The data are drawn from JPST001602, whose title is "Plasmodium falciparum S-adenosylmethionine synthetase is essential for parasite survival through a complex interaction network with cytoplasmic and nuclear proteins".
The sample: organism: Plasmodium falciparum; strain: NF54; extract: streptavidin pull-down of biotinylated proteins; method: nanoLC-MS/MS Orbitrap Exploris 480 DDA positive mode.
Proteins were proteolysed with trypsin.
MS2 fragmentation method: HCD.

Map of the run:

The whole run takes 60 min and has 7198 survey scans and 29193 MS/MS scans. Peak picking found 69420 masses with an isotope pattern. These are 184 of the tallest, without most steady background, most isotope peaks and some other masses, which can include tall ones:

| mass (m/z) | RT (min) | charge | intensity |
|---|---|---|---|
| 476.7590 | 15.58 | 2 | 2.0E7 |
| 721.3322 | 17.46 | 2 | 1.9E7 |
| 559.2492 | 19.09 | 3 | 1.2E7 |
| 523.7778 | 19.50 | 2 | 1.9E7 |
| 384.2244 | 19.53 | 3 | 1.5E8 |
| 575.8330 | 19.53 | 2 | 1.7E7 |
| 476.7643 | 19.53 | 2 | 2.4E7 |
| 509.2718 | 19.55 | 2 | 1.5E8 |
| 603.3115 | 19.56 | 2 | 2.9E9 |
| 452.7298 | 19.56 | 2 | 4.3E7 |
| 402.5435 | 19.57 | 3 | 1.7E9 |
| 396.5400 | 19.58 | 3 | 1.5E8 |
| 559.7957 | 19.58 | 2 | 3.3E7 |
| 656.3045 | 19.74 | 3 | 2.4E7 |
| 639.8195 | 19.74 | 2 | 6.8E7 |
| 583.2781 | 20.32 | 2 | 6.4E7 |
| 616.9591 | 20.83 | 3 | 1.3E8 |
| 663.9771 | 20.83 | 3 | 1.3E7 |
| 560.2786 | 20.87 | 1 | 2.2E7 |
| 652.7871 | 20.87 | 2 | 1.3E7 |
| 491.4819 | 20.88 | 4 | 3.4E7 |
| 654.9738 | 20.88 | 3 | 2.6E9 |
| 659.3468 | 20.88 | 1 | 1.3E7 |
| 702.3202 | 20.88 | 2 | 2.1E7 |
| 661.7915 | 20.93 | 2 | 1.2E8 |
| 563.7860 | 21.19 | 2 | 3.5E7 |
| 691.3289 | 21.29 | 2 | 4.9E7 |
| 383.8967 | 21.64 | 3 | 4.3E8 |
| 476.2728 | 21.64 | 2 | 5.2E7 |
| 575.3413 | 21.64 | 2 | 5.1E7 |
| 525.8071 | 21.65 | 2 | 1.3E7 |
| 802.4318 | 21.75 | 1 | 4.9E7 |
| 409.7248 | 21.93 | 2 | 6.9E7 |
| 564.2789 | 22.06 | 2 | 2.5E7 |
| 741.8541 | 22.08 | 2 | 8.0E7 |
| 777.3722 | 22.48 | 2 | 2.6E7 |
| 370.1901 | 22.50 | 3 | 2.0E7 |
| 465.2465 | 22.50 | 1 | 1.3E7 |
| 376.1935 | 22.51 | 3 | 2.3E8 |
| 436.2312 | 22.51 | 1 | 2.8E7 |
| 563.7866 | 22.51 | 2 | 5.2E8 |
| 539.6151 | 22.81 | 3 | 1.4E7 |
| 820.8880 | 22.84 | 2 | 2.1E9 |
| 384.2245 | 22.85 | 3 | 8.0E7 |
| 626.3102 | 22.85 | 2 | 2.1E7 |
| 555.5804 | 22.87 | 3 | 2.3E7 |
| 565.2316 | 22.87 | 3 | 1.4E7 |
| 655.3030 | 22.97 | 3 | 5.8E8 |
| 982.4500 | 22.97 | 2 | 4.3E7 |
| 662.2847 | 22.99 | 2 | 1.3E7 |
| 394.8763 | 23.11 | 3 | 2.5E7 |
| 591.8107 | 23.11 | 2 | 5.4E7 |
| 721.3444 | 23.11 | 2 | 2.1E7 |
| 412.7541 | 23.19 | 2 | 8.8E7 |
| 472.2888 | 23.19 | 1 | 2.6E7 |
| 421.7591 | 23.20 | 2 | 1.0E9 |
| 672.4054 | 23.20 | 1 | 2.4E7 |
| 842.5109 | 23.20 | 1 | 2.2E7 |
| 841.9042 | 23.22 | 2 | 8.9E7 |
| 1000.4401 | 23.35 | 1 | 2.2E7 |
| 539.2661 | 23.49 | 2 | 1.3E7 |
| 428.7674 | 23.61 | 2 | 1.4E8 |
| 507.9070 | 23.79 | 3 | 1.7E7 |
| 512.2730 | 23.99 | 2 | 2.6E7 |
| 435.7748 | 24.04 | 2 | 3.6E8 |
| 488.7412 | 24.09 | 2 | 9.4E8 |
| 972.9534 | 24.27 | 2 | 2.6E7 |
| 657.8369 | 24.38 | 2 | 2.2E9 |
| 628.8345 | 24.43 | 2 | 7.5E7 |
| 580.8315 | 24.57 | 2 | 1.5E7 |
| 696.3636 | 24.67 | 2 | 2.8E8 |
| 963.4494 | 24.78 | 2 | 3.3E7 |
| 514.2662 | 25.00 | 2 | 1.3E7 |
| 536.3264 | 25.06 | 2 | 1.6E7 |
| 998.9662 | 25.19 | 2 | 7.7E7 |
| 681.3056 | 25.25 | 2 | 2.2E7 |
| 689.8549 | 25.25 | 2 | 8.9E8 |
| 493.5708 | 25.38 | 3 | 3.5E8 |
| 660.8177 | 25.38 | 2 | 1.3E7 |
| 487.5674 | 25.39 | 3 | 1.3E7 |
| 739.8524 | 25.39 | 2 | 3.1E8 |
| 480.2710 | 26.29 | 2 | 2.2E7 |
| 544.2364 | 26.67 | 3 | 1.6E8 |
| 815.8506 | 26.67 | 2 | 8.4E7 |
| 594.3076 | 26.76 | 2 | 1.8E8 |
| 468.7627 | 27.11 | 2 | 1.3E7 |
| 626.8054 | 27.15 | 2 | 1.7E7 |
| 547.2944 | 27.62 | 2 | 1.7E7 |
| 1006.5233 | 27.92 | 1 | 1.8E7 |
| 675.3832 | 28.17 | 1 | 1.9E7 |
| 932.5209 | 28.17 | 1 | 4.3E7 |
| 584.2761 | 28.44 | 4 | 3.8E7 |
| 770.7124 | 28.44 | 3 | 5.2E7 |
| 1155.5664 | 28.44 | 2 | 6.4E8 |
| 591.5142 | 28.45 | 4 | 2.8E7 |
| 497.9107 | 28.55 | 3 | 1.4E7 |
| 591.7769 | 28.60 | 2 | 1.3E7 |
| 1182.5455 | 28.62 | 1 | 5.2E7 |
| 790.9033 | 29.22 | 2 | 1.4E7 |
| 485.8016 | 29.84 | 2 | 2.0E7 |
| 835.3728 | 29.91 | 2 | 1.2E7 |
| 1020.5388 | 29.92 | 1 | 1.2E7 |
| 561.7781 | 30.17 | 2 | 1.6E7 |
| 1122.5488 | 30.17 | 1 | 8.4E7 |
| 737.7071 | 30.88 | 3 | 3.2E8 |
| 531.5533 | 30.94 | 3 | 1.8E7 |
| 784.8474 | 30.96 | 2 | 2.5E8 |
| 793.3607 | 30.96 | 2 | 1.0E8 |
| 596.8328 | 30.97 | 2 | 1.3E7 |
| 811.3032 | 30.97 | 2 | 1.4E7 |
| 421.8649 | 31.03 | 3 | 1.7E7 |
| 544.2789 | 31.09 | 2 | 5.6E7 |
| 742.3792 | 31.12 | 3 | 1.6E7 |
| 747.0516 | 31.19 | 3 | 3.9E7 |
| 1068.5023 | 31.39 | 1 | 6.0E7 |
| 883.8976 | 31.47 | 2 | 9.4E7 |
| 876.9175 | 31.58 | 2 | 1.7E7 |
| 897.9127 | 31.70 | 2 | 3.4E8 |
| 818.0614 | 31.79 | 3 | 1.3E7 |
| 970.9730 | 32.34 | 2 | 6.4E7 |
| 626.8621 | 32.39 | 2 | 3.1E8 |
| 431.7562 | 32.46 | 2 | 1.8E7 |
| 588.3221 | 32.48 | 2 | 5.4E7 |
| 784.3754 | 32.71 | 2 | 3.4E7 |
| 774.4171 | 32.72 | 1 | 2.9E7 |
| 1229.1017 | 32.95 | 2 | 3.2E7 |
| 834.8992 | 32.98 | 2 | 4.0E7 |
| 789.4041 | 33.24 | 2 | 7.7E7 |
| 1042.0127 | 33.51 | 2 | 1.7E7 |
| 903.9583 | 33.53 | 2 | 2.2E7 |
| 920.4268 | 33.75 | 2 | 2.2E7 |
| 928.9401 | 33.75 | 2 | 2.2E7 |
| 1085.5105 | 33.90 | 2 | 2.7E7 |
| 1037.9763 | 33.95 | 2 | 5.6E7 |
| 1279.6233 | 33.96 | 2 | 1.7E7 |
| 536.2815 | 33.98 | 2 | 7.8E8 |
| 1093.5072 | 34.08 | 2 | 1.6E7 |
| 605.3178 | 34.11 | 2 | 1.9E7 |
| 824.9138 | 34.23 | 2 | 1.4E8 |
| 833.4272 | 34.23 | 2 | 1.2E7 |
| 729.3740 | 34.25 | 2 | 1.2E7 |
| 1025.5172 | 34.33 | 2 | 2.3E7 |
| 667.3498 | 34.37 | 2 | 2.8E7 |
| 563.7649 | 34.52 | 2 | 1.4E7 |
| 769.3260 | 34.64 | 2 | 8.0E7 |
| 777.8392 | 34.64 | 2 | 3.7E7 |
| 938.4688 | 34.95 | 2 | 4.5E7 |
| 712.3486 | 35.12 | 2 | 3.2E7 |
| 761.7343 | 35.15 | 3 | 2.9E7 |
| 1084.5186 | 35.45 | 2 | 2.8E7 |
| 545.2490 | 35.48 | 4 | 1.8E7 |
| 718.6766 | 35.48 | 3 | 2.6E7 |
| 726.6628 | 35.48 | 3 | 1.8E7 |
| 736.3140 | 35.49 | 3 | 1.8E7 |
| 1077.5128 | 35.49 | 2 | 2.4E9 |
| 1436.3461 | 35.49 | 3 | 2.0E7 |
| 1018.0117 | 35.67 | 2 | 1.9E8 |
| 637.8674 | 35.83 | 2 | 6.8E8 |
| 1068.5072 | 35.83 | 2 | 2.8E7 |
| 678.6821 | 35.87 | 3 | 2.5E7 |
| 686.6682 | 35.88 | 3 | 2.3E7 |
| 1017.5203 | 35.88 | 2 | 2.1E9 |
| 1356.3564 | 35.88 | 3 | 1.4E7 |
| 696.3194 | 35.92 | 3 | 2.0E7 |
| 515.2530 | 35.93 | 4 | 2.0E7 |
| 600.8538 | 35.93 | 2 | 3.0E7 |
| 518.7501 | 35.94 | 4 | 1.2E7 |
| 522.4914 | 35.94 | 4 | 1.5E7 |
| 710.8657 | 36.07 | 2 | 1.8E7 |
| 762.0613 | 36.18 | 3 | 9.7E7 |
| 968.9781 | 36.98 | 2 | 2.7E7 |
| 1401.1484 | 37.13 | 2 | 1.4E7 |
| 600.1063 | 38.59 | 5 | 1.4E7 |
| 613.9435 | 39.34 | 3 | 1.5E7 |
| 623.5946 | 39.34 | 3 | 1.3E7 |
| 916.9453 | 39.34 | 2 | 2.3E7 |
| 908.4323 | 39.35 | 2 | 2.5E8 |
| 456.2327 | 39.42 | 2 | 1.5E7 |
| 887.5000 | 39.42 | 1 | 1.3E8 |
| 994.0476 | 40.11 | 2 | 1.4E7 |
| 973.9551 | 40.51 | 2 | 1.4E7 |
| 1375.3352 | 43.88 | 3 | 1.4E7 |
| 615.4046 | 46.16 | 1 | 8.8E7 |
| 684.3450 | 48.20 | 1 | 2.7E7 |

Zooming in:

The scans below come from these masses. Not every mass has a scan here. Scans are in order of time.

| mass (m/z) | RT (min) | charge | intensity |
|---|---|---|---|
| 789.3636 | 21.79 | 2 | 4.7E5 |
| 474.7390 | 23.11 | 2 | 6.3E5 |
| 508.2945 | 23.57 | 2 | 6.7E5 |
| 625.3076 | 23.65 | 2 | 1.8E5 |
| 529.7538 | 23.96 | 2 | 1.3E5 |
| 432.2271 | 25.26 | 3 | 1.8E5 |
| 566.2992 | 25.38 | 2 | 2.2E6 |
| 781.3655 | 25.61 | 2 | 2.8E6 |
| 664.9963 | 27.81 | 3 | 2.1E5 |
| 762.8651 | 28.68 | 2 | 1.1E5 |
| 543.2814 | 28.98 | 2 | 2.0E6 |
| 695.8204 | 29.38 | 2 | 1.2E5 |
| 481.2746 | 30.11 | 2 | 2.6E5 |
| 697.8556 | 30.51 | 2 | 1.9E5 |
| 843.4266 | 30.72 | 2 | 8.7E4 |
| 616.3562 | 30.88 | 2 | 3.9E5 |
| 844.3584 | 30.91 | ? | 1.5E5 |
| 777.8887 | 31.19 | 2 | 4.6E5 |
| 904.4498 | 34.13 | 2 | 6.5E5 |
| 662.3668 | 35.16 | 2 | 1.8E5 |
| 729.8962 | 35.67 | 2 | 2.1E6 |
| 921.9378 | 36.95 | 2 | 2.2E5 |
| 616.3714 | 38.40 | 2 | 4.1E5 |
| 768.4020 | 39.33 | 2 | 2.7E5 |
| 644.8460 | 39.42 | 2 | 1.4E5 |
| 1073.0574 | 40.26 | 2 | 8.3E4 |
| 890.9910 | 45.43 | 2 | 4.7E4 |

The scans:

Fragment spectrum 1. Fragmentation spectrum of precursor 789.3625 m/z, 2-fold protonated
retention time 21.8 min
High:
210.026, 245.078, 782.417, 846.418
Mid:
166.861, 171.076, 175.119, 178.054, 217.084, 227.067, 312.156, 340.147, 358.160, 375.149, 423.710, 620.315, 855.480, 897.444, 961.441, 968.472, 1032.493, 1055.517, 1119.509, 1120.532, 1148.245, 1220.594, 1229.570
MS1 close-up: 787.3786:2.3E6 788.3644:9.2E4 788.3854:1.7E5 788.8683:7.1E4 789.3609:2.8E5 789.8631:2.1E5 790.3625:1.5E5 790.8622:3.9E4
Annotation: y1 +R 175.119, y5 620.315, y7 +PE 846.418, y7(2+) 423.710, y8 +D 961.441, y9 +A 1032.493, y10 +S 1119.509, b2 +ED 245.078, b3 +L 358.160, y7-CH4SO 782.417, y8-CH4SO 897.444, y10-CH4SO 1055.517, b2-H2O 227.067, b3-H2O 340.147, a2 217.084, TSAD internal 375.149
Proposed sequence: EDLTSADPEGQIM(+15.99)R
Assignment confidence: 99%

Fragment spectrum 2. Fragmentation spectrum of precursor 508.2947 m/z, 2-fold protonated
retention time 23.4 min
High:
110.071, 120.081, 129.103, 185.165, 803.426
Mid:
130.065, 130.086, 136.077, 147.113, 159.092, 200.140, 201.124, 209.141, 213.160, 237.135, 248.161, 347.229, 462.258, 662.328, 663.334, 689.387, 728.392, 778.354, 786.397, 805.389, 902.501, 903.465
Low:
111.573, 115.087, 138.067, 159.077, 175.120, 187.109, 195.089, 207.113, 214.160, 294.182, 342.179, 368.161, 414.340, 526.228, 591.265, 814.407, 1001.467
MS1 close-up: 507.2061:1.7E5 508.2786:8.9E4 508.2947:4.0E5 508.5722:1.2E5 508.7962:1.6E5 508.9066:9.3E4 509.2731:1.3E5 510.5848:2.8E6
Annotation: y1 +K 147.113, y3 +SI 347.229, y4 +D 462.258, y6 +NL 689.387, y7 +N 803.426, y8 +V 902.501, b2 +LV 213.160, y1-H2O 129.103, y1-NH3 130.086, y7-NH3 786.397, a2 185.165, SI internal 201.124, NNL internal 342.179
Proposed sequence: LVNNLDSIK
Assignment confidence: 99%

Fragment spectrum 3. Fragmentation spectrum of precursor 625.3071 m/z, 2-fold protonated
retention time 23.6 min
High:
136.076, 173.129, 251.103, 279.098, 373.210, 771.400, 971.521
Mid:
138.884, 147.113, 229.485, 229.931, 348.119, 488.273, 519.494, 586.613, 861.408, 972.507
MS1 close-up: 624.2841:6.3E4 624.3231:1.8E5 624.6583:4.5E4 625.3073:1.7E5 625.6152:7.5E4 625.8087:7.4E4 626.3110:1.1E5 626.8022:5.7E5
Annotation: y1 +K 147.113, y3 +PE 373.210, y7 771.400, y9 +SL 971.521, b2 +DY 279.098, b3-H2O 348.119, a2 251.103, imm. Y 136.076
Proposed sequence: DYSLGNNLPEK
Assignment confidence: 90%

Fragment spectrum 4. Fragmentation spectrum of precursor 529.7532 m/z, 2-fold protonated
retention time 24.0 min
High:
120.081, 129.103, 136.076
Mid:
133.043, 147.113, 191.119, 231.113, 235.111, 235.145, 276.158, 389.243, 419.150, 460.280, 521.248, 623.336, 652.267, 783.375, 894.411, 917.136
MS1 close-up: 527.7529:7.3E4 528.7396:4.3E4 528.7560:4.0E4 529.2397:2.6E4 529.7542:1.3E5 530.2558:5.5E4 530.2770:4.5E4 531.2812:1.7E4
Annotation: y1 +K 147.113, y2 +E 276.158, y3 +L 389.243, y4 +A 460.280, y5 +Y 623.336, y6 +C(+57.02) 783.375, y1-H2O 129.103, b5-H2O 652.267, precursor-NH3(2+) 521.248, YA internal 235.111, imm. F 120.081, imm. C(cam) 133.043, imm. Y 136.076
Proposed sequence: QFC(+57.02)YALEK
Assignment confidence: 99%

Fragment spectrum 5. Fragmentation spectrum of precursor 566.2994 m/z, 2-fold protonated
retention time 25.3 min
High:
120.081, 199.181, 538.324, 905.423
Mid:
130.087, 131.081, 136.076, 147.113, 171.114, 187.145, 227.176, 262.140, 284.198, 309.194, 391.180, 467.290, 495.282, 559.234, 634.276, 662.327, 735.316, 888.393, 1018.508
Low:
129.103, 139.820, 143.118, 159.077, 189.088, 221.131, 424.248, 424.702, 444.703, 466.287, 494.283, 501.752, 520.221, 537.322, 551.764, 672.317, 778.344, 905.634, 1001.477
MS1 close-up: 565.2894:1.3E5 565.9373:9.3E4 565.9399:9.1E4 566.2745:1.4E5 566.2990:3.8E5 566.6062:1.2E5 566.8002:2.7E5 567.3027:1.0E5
Annotation: y1 +K 147.113, y2 +D 262.140, y3 +E 391.180, y4 +E 520.221, y5 +N 634.276, y6 +T 735.316, y7(2+) +L 424.702, y8 +G 905.423, y9 +L 1018.508, b2 +LL 227.176, b3 +G 284.198, y1-H2O 129.103, y1-NH3 130.087, y8-NH3 888.393, y8-NH3(2+) 444.703, y9-NH3 1001.477, a2 199.181, LG-CO internal 143.118, LG internal 171.114
Proposed sequence: LLGLTNEEDK
Assignment confidence: 99%

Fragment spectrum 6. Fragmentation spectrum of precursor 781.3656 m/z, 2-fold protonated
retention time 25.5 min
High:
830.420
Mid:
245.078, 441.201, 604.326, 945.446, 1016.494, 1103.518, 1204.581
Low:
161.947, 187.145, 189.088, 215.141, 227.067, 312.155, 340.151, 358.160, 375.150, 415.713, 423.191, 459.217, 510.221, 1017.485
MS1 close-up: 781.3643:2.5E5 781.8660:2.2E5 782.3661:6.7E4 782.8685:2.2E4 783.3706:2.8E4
Compared with scan 1, this peptide measures about 15.99 Da lighter. Shared peaks include scan 1's b2 and b3. Shifted by that mass, divided by the ion's charge: that scan's y5 to 604.326, y7 to 830.420, y7(2+) to 415.713, y8 to 945.446, y9 to 1016.494.
Annotation: y5 604.326, y7 +PE 830.420, y7(2+) 415.713, y8 +D 945.446, y9 +A 1016.494, y10 +S 1103.518, y11 +T 1204.581, b2 +ED 245.078, b3 +L 358.160, b4 +T 459.217, b2-H2O 227.067, b3-H2O 340.151, b4-H2O 441.201, LT-CO internal 187.145, TS internal 189.088, LT internal 215.141, TSAD internal 375.150
Proposed sequence: EDLTSADPEGQIMR
Assignment confidence: 99%

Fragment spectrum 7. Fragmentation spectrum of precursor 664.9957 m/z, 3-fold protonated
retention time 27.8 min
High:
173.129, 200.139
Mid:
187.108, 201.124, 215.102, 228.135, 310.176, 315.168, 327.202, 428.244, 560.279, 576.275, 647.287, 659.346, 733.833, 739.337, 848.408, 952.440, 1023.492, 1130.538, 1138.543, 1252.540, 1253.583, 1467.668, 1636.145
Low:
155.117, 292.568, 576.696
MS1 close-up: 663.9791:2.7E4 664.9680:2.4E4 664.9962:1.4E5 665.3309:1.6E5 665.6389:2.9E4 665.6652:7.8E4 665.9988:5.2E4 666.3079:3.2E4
Annotation: y2 +YK 310.176, y4 +HE 576.275, y5 +Y 739.337, y7 +NV 952.440, y8 +A 1023.492, y10 +ND 1252.540, y12(2+) +DV 733.833, b2 +TV 201.124, b3 +N 315.168, b4 +L 428.244, b11-NH3 1138.543, a2 173.129, VD-CO internal 187.108, NL-CO internal 200.139, VD internal 215.102, NL internal 228.135, VNL internal 327.202
Proposed sequence: TVNLVDVNDANVYHEYK
Assignment confidence: 99%

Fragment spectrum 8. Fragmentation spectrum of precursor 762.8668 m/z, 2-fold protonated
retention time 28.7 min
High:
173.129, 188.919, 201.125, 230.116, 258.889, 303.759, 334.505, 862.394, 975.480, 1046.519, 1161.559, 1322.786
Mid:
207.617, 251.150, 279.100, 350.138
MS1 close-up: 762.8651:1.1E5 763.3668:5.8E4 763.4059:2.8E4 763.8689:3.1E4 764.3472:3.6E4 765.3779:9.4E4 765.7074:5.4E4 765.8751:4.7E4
Annotation: y8 862.394, y9 +L 975.480, y10 +A 1046.519, b2 +SL 201.125, a2 173.129, YD internal 279.100, YDA internal 350.138
Proposed sequence: SLYDALADASEQNK
Assignment confidence: 90%

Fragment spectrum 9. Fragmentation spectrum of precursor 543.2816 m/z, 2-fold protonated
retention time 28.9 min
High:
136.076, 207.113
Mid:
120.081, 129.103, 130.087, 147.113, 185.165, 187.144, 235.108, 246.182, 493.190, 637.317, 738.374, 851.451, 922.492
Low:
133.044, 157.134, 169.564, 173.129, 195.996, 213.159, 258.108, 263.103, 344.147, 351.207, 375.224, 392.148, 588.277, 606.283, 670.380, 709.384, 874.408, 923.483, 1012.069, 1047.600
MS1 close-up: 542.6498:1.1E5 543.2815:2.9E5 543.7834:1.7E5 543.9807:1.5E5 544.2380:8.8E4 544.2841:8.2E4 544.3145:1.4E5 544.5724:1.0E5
Annotation: y1 +K 147.113, y2 +V 246.182, y3 +E 375.224, y5 +FD 637.317, y6 +T 738.374, y7 +L 851.451, y8 +A 922.492, b2 +YA 235.108, y1-H2O 129.103, y1-NH3 130.087, a2 207.113, FD internal 263.103, DEV internal 344.147, FDE internal 392.148, imm. F 120.081, imm. Y 136.076
Proposed sequence: YALTFDEVK
Assignment confidence: 99%

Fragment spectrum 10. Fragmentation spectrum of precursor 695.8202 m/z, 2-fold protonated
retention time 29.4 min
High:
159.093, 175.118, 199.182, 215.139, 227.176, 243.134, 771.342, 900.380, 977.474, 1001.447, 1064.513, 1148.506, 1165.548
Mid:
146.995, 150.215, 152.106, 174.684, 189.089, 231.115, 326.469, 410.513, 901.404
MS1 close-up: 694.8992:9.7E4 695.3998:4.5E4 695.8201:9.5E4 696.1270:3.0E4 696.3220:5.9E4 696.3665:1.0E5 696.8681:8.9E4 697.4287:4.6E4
Annotation: y1 +R 175.118, y6 771.342, y7 +E 900.380, y8 +T 1001.447, y9 +F 1148.506, b2 +LE 243.134, a2 215.139
Proposed sequence: LEFTEGYNFDR
Assignment confidence: 99%

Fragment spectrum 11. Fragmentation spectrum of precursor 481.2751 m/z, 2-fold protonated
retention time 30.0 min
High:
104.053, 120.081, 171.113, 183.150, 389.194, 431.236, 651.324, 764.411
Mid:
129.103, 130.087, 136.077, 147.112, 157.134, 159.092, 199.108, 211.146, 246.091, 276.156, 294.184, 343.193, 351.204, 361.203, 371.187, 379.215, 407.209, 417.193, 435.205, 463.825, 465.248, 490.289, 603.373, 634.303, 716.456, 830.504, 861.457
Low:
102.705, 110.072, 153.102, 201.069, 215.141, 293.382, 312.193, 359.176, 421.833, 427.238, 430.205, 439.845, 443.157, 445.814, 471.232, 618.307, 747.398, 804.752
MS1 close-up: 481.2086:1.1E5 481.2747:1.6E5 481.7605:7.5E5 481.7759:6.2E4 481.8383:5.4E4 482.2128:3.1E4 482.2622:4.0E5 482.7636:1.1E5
Annotation: y1 +K 147.112, y2 +E 276.156, y4 +TI 490.289, y5 +L 603.373, y6 +L 716.456, y7 +N 830.504, b2 +MN 246.091, b3 +L 359.176, y1-H2O 129.103, y1-NH3 130.087, imm. M 104.053
Proposed sequence: MNLLTIEK
Assignment confidence: 90%
Likely interfering peptide: TPLWNGFK, charge 2, m/z 481.76; its peaks: b2 199.108, y2 294.184, b3 312.193, y3 351.204, y4 465.248, y5 651.324, y6 764.411

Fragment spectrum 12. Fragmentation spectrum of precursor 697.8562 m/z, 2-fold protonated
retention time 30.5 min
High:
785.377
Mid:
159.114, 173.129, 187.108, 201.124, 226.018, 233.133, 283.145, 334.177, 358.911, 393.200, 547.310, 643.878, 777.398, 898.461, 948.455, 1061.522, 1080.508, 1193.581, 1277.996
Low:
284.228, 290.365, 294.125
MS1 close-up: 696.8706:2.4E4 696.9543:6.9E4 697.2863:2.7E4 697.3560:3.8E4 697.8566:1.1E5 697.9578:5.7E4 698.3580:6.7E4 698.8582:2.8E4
Annotation: y7 785.377, y7(2+) 393.200, y8 +I 898.461, y9 +Y 1061.522, b2 +SV 187.108, b3 +F 334.177, a2 159.114
Proposed sequence: SVFYIPEEAPSR
Assignment confidence: 90%

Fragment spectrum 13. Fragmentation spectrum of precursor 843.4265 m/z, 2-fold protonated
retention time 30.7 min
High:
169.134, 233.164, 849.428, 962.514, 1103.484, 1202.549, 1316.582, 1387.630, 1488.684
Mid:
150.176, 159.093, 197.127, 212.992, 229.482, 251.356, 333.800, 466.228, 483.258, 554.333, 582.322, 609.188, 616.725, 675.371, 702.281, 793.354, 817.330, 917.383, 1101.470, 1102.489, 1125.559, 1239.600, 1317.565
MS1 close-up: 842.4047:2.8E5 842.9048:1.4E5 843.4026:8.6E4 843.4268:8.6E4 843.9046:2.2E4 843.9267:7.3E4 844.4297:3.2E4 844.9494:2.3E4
Annotation: y7 675.371, y9 +SS 849.428, y10 +I 962.514, y11 +Y 1125.559, y12 +N 1239.600, a2 233.164
Proposed sequence: IFGENYISSGGLEATK
Assignment confidence: 90%

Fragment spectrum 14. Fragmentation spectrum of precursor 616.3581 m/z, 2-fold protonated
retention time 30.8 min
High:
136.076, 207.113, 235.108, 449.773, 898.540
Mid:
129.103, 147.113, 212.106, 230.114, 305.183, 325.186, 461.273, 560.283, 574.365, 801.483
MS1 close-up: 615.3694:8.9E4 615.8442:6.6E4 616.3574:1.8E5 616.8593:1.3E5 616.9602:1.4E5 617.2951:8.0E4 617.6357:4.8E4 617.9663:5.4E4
Annotation: y1 +K 147.113, y3 +GT 305.183, y5 +GV 461.273, y6 +I 574.365, y9 +GGL 801.483, y10 +P 898.540, y10(2+) 449.773, b2 +YA 235.108, y1-H2O 129.103, a2 207.113, AVPG internal 325.186, imm. Y 136.076
Proposed sequence: YAVPGGLIGVGTK
Assignment confidence: 99%

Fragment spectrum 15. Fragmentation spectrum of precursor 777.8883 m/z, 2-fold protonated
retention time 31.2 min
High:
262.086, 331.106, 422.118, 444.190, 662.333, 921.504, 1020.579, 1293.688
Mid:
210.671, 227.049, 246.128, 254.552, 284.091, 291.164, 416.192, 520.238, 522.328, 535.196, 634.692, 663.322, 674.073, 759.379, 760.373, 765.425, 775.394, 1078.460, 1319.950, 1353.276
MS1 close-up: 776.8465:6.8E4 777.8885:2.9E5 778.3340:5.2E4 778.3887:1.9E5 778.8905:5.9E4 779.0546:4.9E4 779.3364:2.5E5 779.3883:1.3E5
Annotation: y4 522.328, y6 +DQ 765.425, y8 +GV 921.504, y9 +V 1020.579, y11 +C(+57.02)L 1293.688, b2 +TC(+57.02) 262.086, b3 +C(+57.02) 422.118, b4 +L 535.196, DQYI internal 520.238
Proposed sequence: TC(+57.02)C(+57.02)LVGVDQYIVK
Assignment confidence: 99%

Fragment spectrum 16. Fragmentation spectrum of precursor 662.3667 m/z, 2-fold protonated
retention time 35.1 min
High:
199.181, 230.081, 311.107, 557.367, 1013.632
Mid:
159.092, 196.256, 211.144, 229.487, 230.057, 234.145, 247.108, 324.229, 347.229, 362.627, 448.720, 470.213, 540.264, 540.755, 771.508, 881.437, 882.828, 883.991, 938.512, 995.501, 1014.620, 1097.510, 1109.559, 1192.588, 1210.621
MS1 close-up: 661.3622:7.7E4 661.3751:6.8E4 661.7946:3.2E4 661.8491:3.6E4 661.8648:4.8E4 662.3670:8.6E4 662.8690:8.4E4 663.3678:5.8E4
Annotation: y2 +SK 234.145, y3 +L 347.229, y5 +PI 557.367, y7 +TI 771.508, y9 +IE 1013.632, b2 +YM(+15.99) 311.107, b2-CH4SO 247.108, IPI internal 324.229
Proposed sequence: YM(+15.99)IETIPILSK
Assignment confidence: 99%

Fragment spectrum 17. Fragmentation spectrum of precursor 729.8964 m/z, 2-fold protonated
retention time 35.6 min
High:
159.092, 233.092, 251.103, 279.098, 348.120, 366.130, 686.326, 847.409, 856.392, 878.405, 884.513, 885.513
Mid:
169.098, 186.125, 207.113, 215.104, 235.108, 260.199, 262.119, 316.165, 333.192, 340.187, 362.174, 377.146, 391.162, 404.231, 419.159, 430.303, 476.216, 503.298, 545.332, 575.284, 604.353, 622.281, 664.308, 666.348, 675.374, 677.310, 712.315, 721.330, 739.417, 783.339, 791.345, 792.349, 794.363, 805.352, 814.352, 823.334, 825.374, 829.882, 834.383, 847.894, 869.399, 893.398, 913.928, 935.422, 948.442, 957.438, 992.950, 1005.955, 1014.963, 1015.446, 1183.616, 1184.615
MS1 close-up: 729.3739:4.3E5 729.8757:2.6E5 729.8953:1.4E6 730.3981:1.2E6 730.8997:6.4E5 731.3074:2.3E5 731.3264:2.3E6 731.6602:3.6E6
Annotation: y2 +IK 260.199, y4 +GI 430.303, y5 +N(+0.98) 545.332, y8 +PIE 884.513, b2 +VD 215.104, b3 +F 362.174, b4 +N 476.216, b5 +V 575.284
Proposed sequence: VDFNVPIEN(+0.98)GIIK
Assignment confidence: 85%

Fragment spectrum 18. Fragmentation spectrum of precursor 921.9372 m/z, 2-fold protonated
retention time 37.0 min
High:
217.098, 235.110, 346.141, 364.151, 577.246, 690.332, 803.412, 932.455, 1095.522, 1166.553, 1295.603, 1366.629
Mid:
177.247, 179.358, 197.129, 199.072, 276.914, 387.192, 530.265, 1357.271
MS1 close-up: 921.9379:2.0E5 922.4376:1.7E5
Annotation: y5 577.246, y6 +L 690.332, y7 +I 803.412, y8 +E 932.455, y9 +Y 1095.522, y10 +A 1166.553, y11 +E 1295.603, y12 +A 1366.629, b2 +FS 235.110, b3 +E 364.151, y3-H2O 387.192, b2-H2O 217.098, b3-H2O 346.141, b5-H2O 530.265
Proposed sequence: FSEIAEAYEILGDEEK
Assignment confidence: 99%

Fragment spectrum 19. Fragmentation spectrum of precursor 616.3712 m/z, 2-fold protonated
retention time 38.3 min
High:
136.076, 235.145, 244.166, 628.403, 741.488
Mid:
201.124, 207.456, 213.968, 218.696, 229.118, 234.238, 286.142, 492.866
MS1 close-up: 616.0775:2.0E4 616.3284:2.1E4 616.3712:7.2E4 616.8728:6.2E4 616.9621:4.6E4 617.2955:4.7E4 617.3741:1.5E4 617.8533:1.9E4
Annotation: y2 +PK 244.166, y6 628.403, y7 +L 741.488, b2 +LD 229.118, a2 201.124, imm. Y 136.076
Proposed sequence: LDYVLGLTLPK
Assignment confidence: 90%

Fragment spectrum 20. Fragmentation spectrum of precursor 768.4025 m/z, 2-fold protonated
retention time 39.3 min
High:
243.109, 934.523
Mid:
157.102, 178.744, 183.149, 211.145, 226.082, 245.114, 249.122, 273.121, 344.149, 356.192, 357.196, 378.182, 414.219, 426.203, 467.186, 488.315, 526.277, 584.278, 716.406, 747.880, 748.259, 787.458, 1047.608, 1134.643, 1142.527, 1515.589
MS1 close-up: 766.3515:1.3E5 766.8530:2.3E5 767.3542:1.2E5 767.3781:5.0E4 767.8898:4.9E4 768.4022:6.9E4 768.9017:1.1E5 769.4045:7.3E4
Annotation: y4 488.315, y6 +ID 716.406, y7 +A 787.458, y8 +F 934.523, y9 +I 1047.608, y10 +S 1134.643, b3 +TGN 273.121, b6-H2O 584.278, IDD internal 344.149
Proposed sequence: TGNESIFAIDDIIK
Assignment confidence: 99%

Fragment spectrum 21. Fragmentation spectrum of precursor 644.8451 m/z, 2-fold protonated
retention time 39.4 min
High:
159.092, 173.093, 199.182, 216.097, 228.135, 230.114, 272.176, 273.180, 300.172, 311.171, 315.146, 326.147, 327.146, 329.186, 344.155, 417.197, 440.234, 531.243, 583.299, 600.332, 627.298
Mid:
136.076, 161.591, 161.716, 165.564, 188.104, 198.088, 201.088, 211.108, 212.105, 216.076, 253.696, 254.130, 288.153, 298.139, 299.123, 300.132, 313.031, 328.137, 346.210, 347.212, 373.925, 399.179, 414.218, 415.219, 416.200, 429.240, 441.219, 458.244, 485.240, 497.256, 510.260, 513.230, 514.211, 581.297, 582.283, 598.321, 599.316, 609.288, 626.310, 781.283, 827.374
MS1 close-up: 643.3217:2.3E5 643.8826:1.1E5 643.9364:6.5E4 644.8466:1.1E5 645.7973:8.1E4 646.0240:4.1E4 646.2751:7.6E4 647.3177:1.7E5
Annotation: none made
Proposed sequence: unknown

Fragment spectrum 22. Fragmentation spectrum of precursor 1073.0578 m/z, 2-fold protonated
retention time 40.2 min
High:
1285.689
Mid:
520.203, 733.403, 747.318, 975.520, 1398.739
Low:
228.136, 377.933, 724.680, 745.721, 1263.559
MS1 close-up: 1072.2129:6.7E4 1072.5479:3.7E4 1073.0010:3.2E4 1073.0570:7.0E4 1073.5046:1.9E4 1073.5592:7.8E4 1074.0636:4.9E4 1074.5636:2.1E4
Annotation: y7 733.403, y9 +IE 975.520, y12 +PNV 1285.689, b2 +VQ 228.136, b6 747.318, EENF internal 520.203
Proposed sequence: VQEENFIPNVIEPSFGIGR
Assignment confidence: 90%

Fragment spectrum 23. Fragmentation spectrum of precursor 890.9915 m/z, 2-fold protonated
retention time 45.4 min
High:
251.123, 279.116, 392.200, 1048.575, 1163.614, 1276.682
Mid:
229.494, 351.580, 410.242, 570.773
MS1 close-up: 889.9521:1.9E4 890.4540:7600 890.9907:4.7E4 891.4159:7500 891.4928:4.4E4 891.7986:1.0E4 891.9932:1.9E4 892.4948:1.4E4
Annotation: y10 1048.575, y11 +D 1163.614, y12 +I 1276.682, b2 +FM 279.116, b3 +L 392.200, a2 251.123
Proposed sequence: FMLIIDPIAVGATTYR
Assignment confidence: 90%

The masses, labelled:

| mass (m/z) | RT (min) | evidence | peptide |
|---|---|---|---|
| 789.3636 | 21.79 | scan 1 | EDLTSADPEGQIM(+15.99)R |
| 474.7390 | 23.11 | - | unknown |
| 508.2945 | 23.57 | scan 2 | LVNNLDSIK |
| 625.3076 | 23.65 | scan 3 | DYSLGNNLPEK |
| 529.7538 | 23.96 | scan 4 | QFC(+57.02)YALEK |
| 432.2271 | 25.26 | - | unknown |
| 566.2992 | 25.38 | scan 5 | LLGLTNEEDK |
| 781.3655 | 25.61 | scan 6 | EDLTSADPEGQIMR |
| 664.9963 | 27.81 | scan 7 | TVNLVDVNDANVYHEYK |
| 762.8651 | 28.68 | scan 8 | SLYDALADASEQNK |
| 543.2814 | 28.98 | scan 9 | YALTFDEVK |
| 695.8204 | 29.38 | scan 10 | LEFTEGYNFDR |
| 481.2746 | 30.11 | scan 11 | MNLLTIEK |
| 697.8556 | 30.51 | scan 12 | SVFYIPEEAPSR |
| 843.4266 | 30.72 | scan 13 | IFGENYISSGGLEATK |
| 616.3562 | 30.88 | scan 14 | YAVPGGLIGVGTK |
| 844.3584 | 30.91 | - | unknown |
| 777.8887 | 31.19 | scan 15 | TC(+57.02)C(+57.02)LVGVDQYIVK |
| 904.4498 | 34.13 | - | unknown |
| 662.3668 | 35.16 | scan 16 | YM(+15.99)IETIPILSK |
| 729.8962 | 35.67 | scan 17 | VDFNVPIEN(+0.98)GIIK |
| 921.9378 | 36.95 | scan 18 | FSEIAEAYEILGDEEK |
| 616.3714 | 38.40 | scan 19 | LDYVLGLTLPK |
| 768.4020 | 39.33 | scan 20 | TGNESIFAIDDIIK |
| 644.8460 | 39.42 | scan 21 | unknown |
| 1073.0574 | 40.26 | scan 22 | VQEENFIPNVIEPSFGIGR |
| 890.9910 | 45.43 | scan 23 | FMLIIDPIAVGATTYR |